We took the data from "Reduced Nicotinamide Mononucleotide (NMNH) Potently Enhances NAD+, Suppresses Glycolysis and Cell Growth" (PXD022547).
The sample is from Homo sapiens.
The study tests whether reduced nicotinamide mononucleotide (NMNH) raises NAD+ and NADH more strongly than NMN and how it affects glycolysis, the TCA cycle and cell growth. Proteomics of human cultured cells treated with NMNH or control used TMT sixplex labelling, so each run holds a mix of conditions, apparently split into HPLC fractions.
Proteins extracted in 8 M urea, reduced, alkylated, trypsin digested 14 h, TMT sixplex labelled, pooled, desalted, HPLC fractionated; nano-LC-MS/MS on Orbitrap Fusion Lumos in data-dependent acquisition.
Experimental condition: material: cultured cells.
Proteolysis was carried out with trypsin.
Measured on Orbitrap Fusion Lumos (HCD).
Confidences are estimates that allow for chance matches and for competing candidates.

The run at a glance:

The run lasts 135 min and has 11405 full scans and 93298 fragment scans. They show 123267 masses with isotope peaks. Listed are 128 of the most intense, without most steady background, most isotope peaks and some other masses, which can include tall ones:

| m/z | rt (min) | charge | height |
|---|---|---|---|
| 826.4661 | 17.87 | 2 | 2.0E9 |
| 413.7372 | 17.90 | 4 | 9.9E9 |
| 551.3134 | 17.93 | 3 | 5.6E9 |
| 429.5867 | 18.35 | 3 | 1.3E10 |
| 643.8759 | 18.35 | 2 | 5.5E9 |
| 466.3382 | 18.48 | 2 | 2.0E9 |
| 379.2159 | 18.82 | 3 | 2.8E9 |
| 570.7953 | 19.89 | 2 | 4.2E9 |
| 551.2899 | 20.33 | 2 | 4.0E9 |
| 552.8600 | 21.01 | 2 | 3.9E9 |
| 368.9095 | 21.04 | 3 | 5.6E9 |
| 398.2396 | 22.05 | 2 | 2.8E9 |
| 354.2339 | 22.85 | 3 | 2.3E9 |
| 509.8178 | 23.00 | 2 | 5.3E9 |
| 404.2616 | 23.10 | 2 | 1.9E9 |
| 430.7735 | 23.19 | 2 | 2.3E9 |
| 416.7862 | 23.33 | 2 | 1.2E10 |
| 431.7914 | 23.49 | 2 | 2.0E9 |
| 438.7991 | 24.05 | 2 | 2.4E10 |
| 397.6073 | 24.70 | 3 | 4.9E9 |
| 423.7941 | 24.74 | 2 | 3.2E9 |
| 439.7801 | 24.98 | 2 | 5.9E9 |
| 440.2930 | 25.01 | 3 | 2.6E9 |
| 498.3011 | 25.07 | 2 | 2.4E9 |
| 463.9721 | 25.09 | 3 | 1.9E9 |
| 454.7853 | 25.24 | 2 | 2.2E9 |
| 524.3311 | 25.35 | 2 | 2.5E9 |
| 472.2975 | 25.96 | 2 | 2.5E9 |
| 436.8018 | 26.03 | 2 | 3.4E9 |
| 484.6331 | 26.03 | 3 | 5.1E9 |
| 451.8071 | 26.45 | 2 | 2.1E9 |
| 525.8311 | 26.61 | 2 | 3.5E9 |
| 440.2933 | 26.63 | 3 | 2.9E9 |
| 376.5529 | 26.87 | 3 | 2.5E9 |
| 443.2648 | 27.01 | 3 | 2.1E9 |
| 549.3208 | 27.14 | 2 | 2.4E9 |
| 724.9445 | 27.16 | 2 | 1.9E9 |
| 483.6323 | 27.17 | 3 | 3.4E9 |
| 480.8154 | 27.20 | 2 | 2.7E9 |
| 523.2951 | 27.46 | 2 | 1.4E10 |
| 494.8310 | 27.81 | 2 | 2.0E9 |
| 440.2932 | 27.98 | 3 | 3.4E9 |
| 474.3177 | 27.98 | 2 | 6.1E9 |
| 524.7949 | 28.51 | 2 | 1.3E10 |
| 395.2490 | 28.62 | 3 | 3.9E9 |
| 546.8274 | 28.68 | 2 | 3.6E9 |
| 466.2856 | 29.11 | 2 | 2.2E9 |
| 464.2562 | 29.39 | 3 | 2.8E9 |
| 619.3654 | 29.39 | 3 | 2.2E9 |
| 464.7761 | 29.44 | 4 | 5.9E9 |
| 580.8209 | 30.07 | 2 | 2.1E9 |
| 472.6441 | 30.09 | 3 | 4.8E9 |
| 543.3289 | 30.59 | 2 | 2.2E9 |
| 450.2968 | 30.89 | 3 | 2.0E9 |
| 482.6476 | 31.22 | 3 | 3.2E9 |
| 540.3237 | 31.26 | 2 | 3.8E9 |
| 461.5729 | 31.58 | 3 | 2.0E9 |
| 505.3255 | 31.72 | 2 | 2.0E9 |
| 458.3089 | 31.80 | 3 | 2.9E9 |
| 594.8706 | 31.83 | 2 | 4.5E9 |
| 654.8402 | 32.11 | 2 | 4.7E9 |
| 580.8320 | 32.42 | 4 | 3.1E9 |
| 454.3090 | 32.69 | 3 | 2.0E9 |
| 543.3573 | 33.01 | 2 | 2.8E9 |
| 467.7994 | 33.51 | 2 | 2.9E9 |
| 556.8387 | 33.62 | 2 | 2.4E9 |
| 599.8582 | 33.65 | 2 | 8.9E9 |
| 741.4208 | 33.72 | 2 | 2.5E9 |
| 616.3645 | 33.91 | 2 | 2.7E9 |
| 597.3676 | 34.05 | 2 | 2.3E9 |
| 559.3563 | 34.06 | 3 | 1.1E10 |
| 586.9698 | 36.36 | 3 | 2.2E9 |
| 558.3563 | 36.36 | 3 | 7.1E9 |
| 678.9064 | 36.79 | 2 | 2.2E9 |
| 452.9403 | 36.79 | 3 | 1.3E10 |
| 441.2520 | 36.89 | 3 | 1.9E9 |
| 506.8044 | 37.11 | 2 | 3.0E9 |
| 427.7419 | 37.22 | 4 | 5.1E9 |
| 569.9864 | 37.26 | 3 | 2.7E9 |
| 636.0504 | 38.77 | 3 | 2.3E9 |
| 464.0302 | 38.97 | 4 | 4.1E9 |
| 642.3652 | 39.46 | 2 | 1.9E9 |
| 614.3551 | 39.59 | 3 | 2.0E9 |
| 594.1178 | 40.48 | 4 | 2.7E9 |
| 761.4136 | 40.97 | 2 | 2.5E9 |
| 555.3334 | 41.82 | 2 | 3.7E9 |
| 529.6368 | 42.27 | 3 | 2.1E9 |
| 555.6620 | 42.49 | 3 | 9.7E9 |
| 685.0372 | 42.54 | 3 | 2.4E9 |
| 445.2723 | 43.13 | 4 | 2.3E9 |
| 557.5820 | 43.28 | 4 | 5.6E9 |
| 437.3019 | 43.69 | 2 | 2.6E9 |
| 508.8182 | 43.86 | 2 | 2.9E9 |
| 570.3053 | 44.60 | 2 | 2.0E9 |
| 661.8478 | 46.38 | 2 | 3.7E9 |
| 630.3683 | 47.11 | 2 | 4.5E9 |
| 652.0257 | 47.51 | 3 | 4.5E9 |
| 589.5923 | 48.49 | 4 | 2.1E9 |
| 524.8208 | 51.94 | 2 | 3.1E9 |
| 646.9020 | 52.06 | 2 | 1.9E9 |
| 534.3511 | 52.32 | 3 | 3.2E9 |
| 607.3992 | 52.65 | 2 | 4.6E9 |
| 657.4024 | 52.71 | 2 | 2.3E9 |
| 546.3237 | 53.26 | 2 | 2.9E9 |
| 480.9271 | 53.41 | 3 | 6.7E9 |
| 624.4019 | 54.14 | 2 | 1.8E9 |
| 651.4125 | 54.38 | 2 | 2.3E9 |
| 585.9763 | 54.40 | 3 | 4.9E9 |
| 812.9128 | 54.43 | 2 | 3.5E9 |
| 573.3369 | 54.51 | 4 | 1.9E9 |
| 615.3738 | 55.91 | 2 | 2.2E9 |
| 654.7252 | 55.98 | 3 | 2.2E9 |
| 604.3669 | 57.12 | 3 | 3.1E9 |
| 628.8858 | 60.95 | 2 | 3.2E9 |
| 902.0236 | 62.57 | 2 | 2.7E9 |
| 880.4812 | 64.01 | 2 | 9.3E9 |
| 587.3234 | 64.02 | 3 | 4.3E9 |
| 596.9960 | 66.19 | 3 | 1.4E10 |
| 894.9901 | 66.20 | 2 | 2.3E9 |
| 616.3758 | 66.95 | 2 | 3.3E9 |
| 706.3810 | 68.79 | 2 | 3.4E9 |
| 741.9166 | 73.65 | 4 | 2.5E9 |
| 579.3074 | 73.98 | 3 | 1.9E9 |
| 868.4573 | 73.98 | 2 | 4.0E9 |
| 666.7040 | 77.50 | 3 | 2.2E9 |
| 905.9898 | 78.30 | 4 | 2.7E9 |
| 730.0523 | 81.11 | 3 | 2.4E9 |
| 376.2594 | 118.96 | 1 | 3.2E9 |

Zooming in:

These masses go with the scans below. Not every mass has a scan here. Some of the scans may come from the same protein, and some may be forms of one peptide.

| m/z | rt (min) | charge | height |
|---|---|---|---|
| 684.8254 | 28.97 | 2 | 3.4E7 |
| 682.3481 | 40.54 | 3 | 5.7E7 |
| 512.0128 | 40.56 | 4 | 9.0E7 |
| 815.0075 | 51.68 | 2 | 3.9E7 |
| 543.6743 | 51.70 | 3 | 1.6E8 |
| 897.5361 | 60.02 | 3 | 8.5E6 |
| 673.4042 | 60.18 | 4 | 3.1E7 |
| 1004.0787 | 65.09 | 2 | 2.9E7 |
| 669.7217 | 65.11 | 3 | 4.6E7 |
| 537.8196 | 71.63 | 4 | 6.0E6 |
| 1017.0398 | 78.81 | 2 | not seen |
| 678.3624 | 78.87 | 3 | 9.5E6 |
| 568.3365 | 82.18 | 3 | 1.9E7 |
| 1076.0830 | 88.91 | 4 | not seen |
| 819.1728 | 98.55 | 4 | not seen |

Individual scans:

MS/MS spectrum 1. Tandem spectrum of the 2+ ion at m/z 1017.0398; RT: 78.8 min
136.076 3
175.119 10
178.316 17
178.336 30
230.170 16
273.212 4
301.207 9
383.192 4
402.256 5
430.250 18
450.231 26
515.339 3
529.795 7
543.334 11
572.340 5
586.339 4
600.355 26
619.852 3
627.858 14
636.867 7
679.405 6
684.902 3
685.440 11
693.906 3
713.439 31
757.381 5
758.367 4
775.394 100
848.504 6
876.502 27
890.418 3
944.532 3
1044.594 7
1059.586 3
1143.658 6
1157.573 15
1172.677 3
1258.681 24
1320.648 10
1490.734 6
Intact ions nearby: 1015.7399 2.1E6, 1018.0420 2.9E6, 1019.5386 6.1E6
Marked peaks: 175.119 = y1+ +R, 450.231 = y4+ +STS, 775.394 = y7+ +PLD, 890.418 = y8+ +D, 1157.573 = y11+ +PAV, 1320.648 = y12+ +Y, 301.207 = b1+ +[TMT6plex]-A, 430.250 = b2+ +E, 543.334 = b3+ +L, 600.355 = b4+ +G, 713.439 = b5+ +I, 876.502 = b6+ +Y, 1044.594 = b8+ +PA, 1143.658 = b9+ +V, 1258.681 = b10+ +D, 757.381 = y7-H2O+, 758.367 = y7-NH3+, 273.212 = a1+, 402.256 = a2+, 515.339 = a3+, 685.440 = a5+, 848.504 = a6+, 383.192 = int. PAVD, 136.076 = imm. Y, 230.170 = intact tag
Top hit: [TMT6plex]-AELGIYPAVDPLDSTSR - 99%
From: ATP synthase F(1) complex subunit beta, mitochondrial (ATP5F1B, P06576)

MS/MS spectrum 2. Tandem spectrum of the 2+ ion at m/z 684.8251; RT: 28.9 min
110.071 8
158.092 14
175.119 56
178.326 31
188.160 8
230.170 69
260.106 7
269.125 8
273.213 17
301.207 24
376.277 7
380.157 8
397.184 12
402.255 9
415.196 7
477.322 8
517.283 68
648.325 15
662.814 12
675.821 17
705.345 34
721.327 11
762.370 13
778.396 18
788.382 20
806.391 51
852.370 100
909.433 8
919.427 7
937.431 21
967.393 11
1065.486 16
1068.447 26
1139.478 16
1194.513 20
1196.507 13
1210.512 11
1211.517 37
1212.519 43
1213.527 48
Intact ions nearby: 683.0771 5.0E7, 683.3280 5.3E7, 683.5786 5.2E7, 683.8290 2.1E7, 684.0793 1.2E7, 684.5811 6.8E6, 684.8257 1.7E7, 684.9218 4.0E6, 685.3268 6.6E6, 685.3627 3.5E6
Marked peaks: 175.119 = y1+ +R, 721.327 = y6+, 852.370 = y7+ +M, 967.393 = y8+ +D, 1068.447 = y9+ +T, 301.207 = b1+ +[TMT6plex]-A, 402.255 = b2+ +T, 517.283 = b3+ +D, 648.325 = b4+ +M, 705.345 = b5+ +G, 806.391 = b6+ +T, 937.431 = b7+ +M, 1065.486 = b8+ +Q, 158.092 = y1-NH3+, 415.196 = y3-NH3+, 788.382 = b6-H2O+, 919.427 = b7-H2O+, 273.213 = a1+, 778.396 = a6+, 909.433 = a7+, 675.821 = prec-H2O++, 260.106 = int. MQ, 230.170 = intact tag
Top hit: [TMT6plex]-ATDMGTMQER - 99%
From: ATP synthase F(1) complex subunit beta, mitochondrial (ATP5F1B, P06576)

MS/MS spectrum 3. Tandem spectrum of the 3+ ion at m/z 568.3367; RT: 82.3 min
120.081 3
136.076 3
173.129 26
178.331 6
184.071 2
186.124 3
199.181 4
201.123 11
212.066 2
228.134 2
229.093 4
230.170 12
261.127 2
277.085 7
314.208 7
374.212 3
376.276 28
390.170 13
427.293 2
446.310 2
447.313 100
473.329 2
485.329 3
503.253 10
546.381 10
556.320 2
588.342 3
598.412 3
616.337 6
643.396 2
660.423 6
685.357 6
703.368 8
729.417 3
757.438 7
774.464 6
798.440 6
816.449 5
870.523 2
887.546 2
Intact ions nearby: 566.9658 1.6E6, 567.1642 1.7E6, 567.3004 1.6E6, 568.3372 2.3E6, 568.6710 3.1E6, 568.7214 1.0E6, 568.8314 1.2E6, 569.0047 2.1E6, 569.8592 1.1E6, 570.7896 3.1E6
Marked peaks: 376.276 = y1+ +K[TMT6plex], 447.313 = y2+ +A, 546.381 = y3+ +V, 660.423 = y4+ +N, 774.464 = y5+ +N, 887.546 = y6+ +I, 201.123 = b2+ +TV, 314.208 = b3+ +L, 427.293 = b4+ +I, 703.368 = b6+ +M[Oxidation]E, 816.449 = b7+ +L, 643.396 = y4-NH3+, 757.438 = y5-NH3+, 870.523 = y6-NH3+, 556.320 = b5-H2O+, 685.357 = b6-H2O+, 798.440 = b7-H2O+, 173.129 = a2+, 228.134 = int. IN, 229.093 = int. NN, 261.127 = int. IM[Oxidation], 277.085 = int. M[Oxidation]E, 374.212 = int. LIM[Oxidation], 390.170 = int. IM[Oxidation]E, 503.253 = int. LIM[Oxidation]E, 230.170 = intact tag
Top hit: TVLIM[Oxidation]ELINNVAK[TMT6plex] - 99%
From: ATP synthase F(1) complex subunit beta, mitochondrial (ATP5F1B, P06576)

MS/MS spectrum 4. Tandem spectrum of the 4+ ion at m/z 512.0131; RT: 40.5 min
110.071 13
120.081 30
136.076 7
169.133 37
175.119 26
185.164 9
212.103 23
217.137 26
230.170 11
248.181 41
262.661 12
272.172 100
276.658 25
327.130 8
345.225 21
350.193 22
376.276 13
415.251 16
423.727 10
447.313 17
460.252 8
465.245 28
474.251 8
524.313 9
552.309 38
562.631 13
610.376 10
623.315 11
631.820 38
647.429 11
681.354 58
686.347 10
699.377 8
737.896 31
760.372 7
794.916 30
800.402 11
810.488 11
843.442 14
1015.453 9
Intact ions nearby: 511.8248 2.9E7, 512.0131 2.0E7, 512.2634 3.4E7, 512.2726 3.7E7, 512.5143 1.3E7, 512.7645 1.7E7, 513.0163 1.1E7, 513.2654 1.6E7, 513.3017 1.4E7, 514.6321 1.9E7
Marked peaks: 175.119 = y1+ +R, 345.225 = y3+ +VA, 460.252 = y4+ +D, 623.315 = y5+ +Y, 760.372 = y6+ +H, 1015.453 = y9-H2O+, 110.071 = imm. H, 136.076 = imm. Y, 230.170 = intact tag
Top hit: [TMT6plex]-IMDPNIVGSEHYDVAR - 90%
From: ATP synthase F(1) complex subunit beta, mitochondrial (ATP5F1B, P06576)

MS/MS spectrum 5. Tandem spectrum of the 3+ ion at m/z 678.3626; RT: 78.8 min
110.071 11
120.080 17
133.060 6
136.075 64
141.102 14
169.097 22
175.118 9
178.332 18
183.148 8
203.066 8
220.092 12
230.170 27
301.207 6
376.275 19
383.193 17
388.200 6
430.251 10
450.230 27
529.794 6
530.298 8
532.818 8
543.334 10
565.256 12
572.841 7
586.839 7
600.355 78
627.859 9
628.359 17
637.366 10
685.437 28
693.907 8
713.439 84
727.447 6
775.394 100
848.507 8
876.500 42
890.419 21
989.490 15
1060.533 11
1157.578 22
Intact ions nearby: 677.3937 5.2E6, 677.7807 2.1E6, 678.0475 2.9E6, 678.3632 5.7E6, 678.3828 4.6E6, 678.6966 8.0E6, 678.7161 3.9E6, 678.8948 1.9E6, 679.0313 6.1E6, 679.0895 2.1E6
The same neutral mass as scan 1, at another charge and at about the same time. Recurring here: scan 1's b4+, b5+, b6+, y1+, y4+, y7+, y8+ and y11+.
Marked peaks: 175.118 = y1+ +R, 450.230 = y4+ +STS, 565.256 = y5+ +D, 775.394 = y7+ +PL, 388.200 = y7++, 890.419 = y8+ +D, 989.490 = y9+ +V, 1060.533 = y10+ +A, 1157.578 = y11+ +P, 301.207 = b1+ +[TMT6plex]-A, 430.251 = b2+ +E, 543.334 = b3+ +L, 600.355 = b4+ +G, 713.439 = b5+ +I, 876.500 = b6+ +Y, 848.507 = a6+, 141.102 = int. PA-CO, 169.097 = int. PA, 203.066 = int. DS, 383.193 = int. PAVD, 136.075 = imm. Y, 230.170 = intact tag
Top hit: [TMT6plex]-AELGIYPAVDPLDSTSR - 99%
From: ATP synthase F(1) complex subunit beta, mitochondrial (ATP5F1B, P06576)

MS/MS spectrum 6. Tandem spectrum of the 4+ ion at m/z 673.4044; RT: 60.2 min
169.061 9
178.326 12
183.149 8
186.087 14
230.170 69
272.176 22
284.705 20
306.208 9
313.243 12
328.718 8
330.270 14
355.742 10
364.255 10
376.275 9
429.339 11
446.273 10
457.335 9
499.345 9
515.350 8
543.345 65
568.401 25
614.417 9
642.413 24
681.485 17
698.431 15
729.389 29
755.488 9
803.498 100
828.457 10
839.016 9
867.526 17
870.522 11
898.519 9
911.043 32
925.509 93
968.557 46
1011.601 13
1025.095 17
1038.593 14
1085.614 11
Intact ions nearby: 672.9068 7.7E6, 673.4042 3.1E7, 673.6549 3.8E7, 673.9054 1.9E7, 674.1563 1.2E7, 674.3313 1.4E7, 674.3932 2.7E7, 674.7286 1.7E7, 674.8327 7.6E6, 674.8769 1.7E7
Marked peaks: 446.273 = y4+, 729.389 = y7+ +GPE, 828.457 = y8+ +V, 925.509 = y9+ +P, 1038.593 = y10+ +I, 698.431 = y11++ +K[TMT6plex], 803.498 = y13++ +PI, 839.016 = y14++ +A, 867.526 = y15++ +G, 911.043 = y16++ +S, 968.557 = y17++ +D, 1025.095 = y18++ +L, 186.087 = b2+ +GQ, 543.345 = b3+ +K[TMT6plex], 272.176 = b3++, 642.413 = b4+ +V, 870.522 = b6+ +LD, 1085.614 = b9+ +SGA, 169.061 = b2-NH3+, 515.350 = a3+, 614.417 = a4+, 429.339 = int. K[TMT6plex]V-CO, 457.335 = int. K[TMT6plex]V, 568.401 = int. PIK[TMT6plex], 681.485 = int. PIK[TMT6plex]I, 230.170 = intact tag
Top hit: GQK[TMT6plex]VLDSGAPIK[TMT6plex]IPVGPETLGR - 99%
From: ATP synthase F(1) complex subunit beta, mitochondrial (ATP5F1B, P06576)

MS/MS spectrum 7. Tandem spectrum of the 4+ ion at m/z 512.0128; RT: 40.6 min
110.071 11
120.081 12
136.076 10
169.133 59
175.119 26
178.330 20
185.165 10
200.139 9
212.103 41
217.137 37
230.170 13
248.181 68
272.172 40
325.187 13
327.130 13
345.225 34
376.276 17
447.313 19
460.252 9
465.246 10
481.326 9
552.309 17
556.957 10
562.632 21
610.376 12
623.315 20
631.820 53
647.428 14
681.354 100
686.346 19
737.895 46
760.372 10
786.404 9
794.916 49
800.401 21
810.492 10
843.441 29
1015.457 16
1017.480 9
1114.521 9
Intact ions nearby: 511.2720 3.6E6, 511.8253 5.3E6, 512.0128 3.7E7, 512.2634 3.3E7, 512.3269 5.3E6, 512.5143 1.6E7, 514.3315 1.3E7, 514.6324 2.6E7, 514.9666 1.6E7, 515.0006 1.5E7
The same precursor as scan 4 and at about the same time. Recurring here: that scan's y1+, y3+, y4+, y5+ and y6+.
Marked peaks: 175.119 = y1+ +R, 345.225 = y3+ +VA, 460.252 = y4+ +D, 623.315 = y5+ +Y, 760.372 = y6+ +H, 1015.457 = y9-H2O+, 1114.521 = y10-H2O+, 110.071 = imm. H, 136.076 = imm. Y, 230.170 = intact tag
Top hit: [TMT6plex]-IMDPNIVGSEHYDVAR - 90%
From: ATP synthase F(1) complex subunit beta, mitochondrial (ATP5F1B, P06576)

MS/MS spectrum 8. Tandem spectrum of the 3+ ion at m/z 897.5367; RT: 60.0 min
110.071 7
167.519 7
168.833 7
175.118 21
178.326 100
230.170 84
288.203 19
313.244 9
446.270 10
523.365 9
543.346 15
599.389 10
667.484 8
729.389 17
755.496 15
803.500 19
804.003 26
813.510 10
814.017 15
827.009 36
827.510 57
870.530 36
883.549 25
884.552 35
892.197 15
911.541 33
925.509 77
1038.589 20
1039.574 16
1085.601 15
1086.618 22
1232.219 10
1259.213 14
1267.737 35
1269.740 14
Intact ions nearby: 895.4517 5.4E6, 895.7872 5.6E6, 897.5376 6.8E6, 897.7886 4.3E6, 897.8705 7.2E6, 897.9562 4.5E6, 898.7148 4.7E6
Same neutral mass as scan 6, at another charge and at about the same time. Shared peaks include scan 6's b3+, b6+, b9+, y4+, y7+, y9+, y10+ and y13++.
Marked peaks: 175.118 = y1+ +R, 446.270 = y4+ +TLG, 729.389 = y7+ +GPE, 925.509 = y9+ +PV, 1038.589 = y10+ +I, 803.500 = y13++ +PIK[TMT6plex], 543.346 = b3+ +GQK[TMT6plex], 755.496 = b5+ +VL, 870.530 = b6+ +D, 1085.601 = b9+ +SGA, 827.009 = b12++ +PIK[TMT6plex], 883.549 = b13++ +I, 230.170 = intact tag, 804.003 = y13++ isotope, 827.510 = b12++ isotope
Top hit: GQK[TMT6plex]VLDSGAPIK[TMT6plex]IPVGPETLGR - 90%
From: ATP synthase F(1) complex subunit beta, mitochondrial (ATP5F1B, P06576)

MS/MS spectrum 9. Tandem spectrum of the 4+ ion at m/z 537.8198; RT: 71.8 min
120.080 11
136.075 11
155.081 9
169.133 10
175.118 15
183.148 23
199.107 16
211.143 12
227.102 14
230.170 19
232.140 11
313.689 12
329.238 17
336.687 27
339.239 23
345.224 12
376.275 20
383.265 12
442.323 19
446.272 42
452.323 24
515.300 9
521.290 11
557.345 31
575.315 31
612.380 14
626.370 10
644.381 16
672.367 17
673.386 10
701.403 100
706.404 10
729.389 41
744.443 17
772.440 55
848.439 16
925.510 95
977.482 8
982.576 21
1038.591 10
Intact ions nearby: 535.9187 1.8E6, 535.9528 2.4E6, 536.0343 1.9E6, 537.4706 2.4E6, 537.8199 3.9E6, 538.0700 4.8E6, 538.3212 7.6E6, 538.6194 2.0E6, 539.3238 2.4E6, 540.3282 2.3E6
Relative to scan 8, this peptide measures about 542.34 Da lighter. The peaks in common include that scan's y1+, y4+, y7+, y9+ and y10+. Shifted by that mass, divided by the ion's charge: that scan's b13++ to 612.380 (b10++ here).
Marked peaks: 175.118 = y1+ +R, 232.140 = y2+ +G, 345.224 = y3+ +L, 446.272 = y4+ +T, 575.315 = y5+ +E, 672.367 = y6+ +P, 336.687 = y6++, 729.389 = y7+ +G, 925.510 = y9+ +PV, 1038.591 = y10+ +I, 612.380 = b10++, 230.170 = intact tag
Top hit: VLDSGAPIK[TMT6plex]IPVGPETLGR - 99%
From: ATP synthase F(1) complex subunit beta, mitochondrial (ATP5F1B, P06576)

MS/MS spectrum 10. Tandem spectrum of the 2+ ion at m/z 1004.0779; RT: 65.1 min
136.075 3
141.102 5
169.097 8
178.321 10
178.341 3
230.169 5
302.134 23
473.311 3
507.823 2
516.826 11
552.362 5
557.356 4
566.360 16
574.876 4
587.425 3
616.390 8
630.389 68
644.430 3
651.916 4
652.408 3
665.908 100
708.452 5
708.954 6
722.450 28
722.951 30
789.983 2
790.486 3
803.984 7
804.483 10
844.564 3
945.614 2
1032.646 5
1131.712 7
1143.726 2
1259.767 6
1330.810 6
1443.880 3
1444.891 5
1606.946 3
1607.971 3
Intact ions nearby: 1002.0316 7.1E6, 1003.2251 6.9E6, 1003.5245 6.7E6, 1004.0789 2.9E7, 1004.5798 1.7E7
Marked peaks: 302.134 = y3+ +PAD, 587.425 = b1+ +[TMT6plex]-K[TMT6plex], 844.564 = b4+ +GSI, 945.614 = b5+ +T, 1032.646 = b6+ +S, 1131.712 = b7+ +V, 566.360 = b7++, 1259.767 = b8+ +Q, 630.389 = b8++, 1330.810 = b9+ +A, 665.908 = b9++, 1443.880 = b10+ +I, 722.450 = b10++, 1606.946 = b11+ +Y, 803.984 = b11++, 557.356 = b7-H2O++, 141.102 = int. PA-CO, 169.097 = int. PA, 136.075 = imm. Y, 230.169 = intact tag, 722.951 = b10++ isotope, 804.483 = b11++ isotope, 1444.891 = b10+ isotope
Top hit: [TMT6plex]-K[TMT6plex]GSITSVQAIYVPAD - 99%
From: ATP synthase F(1) complex subunit beta, mitochondrial (ATP5F1B, P06576)

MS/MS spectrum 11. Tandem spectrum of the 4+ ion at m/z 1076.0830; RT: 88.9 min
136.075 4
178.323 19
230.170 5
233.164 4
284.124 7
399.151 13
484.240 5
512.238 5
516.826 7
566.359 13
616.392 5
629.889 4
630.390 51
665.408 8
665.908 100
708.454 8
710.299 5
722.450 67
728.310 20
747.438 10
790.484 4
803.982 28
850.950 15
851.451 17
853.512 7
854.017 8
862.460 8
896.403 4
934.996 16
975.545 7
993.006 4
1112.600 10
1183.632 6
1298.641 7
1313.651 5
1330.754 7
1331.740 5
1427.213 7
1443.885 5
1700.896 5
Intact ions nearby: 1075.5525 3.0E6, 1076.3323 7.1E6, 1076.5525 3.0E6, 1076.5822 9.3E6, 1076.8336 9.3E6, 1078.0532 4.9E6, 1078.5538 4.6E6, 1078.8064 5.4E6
Compared with scan 10, this peptide measures about 2294.16 Da heavier. The peaks in common include that scan's b7++, b8++, b9++, b10+, b10++ and b11++.
Marked peaks: 747.438 = y7+, 862.460 = y8+ +D, 975.545 = y9+ +L, 1112.600 = y10+ +H, 1183.632 = y11+ +A, 1700.896 = y16+, 850.950 = y16++, 934.996 = y18++ +PA, 1298.641 = y25++, 516.826 = b6++, 566.359 = b7++ +V, 630.390 = b8++ +Q, 665.908 = b9++ +A, 1443.885 = b10+ +I, 722.450 = b10++, 803.982 = b11++ +Y, 853.512 = b12++ +V, 284.124 = int. PAD, 399.151 = int. PADD, 512.238 = int. PADDL, 136.075 = imm. Y, 230.170 = intact tag, 851.451 = y16++ isotope, 854.017 = b12++ isotope
Top hit: [TMT6plex]-K[TMT6plex]GSITSVQAIYVPADDLTDPAPATTFAHLDATTVLSR - 90%
From: ATP synthase F(1) complex subunit beta, mitochondrial (ATP5F1B, P06576)

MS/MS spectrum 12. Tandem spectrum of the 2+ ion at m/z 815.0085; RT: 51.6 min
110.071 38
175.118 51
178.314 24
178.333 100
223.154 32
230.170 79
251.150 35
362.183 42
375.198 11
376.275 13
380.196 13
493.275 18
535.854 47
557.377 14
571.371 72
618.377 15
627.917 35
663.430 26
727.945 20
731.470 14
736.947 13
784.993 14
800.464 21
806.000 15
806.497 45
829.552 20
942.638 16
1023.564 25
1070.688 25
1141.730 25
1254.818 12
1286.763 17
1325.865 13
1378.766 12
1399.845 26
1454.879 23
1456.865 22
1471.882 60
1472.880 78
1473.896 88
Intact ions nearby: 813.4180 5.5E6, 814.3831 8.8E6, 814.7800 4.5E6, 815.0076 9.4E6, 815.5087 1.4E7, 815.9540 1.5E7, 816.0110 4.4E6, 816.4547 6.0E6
Marked peaks: 175.118 = y1+ +R, 375.198 = y3+ +AE, 800.464 = y7+, 1286.763 = y9+ +K[TMT6plex]E, 829.552 = b3+ +[TMT6plex]-LK[TMT6plex]E, 942.638 = b4+ +L, 1070.688 = b5+ +Q, 535.854 = b5++, 1141.730 = b6+ +A, 571.371 = b6++, 1254.818 = b7+ +I, 627.917 = b7++, 1325.865 = b8+ +A, 663.430 = b8++, 1454.879 = b9+ +E, 727.945 = b9++, 806.000 = prec-H2O++, 806.497 = prec-NH3++, 230.170 = intact tag
Top hit: [TMT6plex]-LK[TMT6plex]ELQAIAER - 99%
From: Voltage-gated potassium channel subunit beta-2 (KCNAB2, Q13303)

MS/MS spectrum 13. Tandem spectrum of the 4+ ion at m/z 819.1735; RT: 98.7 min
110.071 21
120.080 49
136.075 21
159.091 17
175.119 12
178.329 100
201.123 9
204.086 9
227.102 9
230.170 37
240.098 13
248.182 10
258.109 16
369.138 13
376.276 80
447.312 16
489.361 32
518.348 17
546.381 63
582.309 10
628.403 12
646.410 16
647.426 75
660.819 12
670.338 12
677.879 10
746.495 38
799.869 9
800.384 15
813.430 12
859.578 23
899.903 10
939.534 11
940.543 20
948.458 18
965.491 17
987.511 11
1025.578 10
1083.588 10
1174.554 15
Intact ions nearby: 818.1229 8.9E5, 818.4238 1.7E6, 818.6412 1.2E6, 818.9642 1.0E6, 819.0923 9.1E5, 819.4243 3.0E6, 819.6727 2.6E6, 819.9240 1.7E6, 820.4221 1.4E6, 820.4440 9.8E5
Marked peaks: 376.276 = y1+ +K[TMT6plex], 489.361 = y2+ +I, 546.381 = y3+ +G, 647.426 = y4+ +T, 746.495 = y5+ +V, 859.578 = y6+ +L, 965.491 = b9+, 799.869 = b14++, 948.458 = b9-NH3+, 1174.554 = b11-NH3+, 660.819 = b12-H2O++, 899.903 = b16-H2O++, 201.123 = int. VT, 227.102 = int. PE, 240.098 = int. EQ-H2O, 258.109 = int. EQ, 110.071 = imm. H, 120.080 = imm. F, 230.170 = intact tag
Top hit: QFAPIHAEAPEFMEMSVEQEILVTGIK[TMT6plex] - 90%
From: ATP synthase F(1) complex subunit beta, mitochondrial (ATP5F1B, P06576)

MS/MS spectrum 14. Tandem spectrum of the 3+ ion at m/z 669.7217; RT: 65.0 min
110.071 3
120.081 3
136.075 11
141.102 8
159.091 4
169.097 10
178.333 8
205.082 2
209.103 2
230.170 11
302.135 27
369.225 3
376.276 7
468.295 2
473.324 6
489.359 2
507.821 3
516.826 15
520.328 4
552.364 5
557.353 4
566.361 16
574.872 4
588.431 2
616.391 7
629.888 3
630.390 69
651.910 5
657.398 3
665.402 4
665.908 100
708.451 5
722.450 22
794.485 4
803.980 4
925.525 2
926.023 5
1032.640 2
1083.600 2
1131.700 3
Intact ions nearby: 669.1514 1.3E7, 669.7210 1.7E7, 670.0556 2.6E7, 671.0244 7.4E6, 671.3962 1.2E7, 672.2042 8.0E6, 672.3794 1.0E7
Same neutral mass as scan 10, at another charge and at about the same time. The peaks in common include scan 10's b6+, b7++, b8++, b9++, b10++, b11++ and y3+.
Marked peaks: 205.082 = y2+ +AD, 302.135 = y3+ +P, 1032.640 = b6+, 516.826 = b6++, 566.361 = b7++ +V, 630.390 = b8++ +Q, 665.908 = b9++ +A, 722.450 = b10++ +I, 803.980 = b11++ +Y, 507.821 = b6-H2O++, 557.353 = b7-H2O++, 657.398 = b9-NH3++, 141.102 = int. PA-CO, 169.097 = int. PA, 136.075 = imm. Y, 230.170 = intact tag
Top hit: [TMT6plex]-K[TMT6plex]GSITSVQAIYVPAD - 99%
From: ATP synthase F(1) complex subunit beta, mitochondrial (ATP5F1B, P06576)

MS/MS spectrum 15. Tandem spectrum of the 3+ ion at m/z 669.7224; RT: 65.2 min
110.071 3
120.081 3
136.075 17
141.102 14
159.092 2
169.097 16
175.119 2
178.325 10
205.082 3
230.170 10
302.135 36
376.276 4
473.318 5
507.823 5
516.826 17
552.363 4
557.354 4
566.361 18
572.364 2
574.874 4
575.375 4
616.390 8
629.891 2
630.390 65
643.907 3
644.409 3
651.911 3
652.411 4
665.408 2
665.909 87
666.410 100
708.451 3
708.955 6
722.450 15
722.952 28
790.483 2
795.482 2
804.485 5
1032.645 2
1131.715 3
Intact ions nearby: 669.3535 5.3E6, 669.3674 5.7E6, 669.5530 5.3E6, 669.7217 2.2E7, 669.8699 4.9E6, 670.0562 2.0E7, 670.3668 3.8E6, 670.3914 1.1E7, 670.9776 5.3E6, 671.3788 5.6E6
Same precursor as scan 14 and at about the same time. The peaks in common include scan 14's b6+, b6++, b7++, b8++, b9++, b10++, y2+ and y3+.
Marked peaks: 205.082 = y2+ +AD, 302.135 = y3+ +P, 1032.645 = b6+, 516.826 = b6++, 1131.715 = b7+ +V, 566.361 = b7++, 630.390 = b8++ +Q, 665.909 = b9++ +A, 722.450 = b10++ +I, 507.823 = b6-H2O++, 557.354 = b7-H2O++, 141.102 = int. PA-CO, 169.097 = int. PA, 136.075 = imm. Y, 230.170 = intact tag, 666.410 = b9++ isotope
Top hit: [TMT6plex]-K[TMT6plex]GSITSVQAIYVPAD - 99%
From: ATP synthase F(1) complex subunit beta, mitochondrial (ATP5F1B, P06576)

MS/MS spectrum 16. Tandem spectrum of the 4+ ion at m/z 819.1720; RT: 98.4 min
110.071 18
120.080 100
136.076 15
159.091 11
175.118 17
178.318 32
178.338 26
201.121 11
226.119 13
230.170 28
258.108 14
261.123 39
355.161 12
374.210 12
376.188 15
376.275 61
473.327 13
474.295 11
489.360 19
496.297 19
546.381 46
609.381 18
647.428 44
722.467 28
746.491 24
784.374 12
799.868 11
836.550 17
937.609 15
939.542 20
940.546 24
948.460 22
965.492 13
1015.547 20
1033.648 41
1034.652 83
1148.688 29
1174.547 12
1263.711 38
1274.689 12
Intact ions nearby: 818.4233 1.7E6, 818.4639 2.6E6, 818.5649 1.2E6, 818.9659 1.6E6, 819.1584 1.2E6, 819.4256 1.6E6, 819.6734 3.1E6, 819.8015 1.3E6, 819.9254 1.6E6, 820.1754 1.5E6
The same precursor as scan 13 and at about the same time. Shared peaks include that scan's b9+, b14++, y1+, y2+, y3+, y4+ and y5+.
Marked peaks: 376.275 = y1+ +K[TMT6plex], 489.360 = y2+ +I, 546.381 = y3+ +G, 647.428 = y4+ +T, 746.491 = y5+ +V, 965.492 = b9+, 799.868 = b14++, 948.460 = b9-NH3+, 1174.547 = b11-NH3+, 110.071 = imm. H, 120.080 = imm. F, 230.170 = intact tag
Top hit: QFAPIHAEAPEFMEMSVEQEILVTGIK[TMT6plex] - 90%
From: ATP synthase F(1) complex subunit beta, mitochondrial (ATP5F1B, P06576)

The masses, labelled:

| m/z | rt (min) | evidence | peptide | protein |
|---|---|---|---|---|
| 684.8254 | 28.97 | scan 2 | [TMT6plex]-ATDMGTMQER | ATP5F1B |
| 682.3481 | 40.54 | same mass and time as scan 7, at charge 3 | [TMT6plex]-IMDPNIVGSEHYDVAR | ATP5F1B |
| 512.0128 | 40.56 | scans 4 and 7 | [TMT6plex]-IMDPNIVGSEHYDVAR | ATP5F1B |
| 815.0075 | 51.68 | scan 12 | [TMT6plex]-LK[TMT6plex]ELQAIAER | KCNAB2 |
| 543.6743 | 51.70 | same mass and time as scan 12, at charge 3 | [TMT6plex]-LK[TMT6plex]ELQAIAER | KCNAB2 |
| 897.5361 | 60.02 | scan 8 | GQK[TMT6plex]VLDSGAPIK[TMT6plex]IPVGPETLGR | ATP5F1B |
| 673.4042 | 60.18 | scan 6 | GQK[TMT6plex]VLDSGAPIK[TMT6plex]IPVGPETLGR | ATP5F1B |
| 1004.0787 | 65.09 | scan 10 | [TMT6plex]-K[TMT6plex]GSITSVQAIYVPAD | ATP5F1B |
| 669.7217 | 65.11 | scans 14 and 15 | [TMT6plex]-K[TMT6plex]GSITSVQAIYVPAD | ATP5F1B |
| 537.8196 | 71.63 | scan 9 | VLDSGAPIK[TMT6plex]IPVGPETLGR | ATP5F1B |
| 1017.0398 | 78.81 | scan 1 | [TMT6plex]-AELGIYPAVDPLDSTSR | ATP5F1B |
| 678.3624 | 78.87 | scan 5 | [TMT6plex]-AELGIYPAVDPLDSTSR | ATP5F1B |
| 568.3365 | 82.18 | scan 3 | TVLIM[Oxidation]ELINNVAK[TMT6plex] | ATP5F1B |
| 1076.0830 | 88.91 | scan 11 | [TMT6plex]-K[TMT6plex]GSITSVQAIYVPADDLTDPAPATTFAHLDATTVLSR | ATP5F1B |
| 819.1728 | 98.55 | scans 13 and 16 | QFAPIHAEAPEFMEMSVEQEILVTGIK[TMT6plex] | ATP5F1B |

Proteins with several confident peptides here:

- Scans 1, 2, 3, 4, 5, 6, 7, 8, 9, 10, 11, 13, 14, 15 and 16: 9 peptides of ATP synthase F(1) complex subunit beta, mitochondrial (ATP5F1B, P06576). These scans cover residues 122-143, 162-188, 213-225, 336-345, 351-387 and 390-422 of its 529 residues.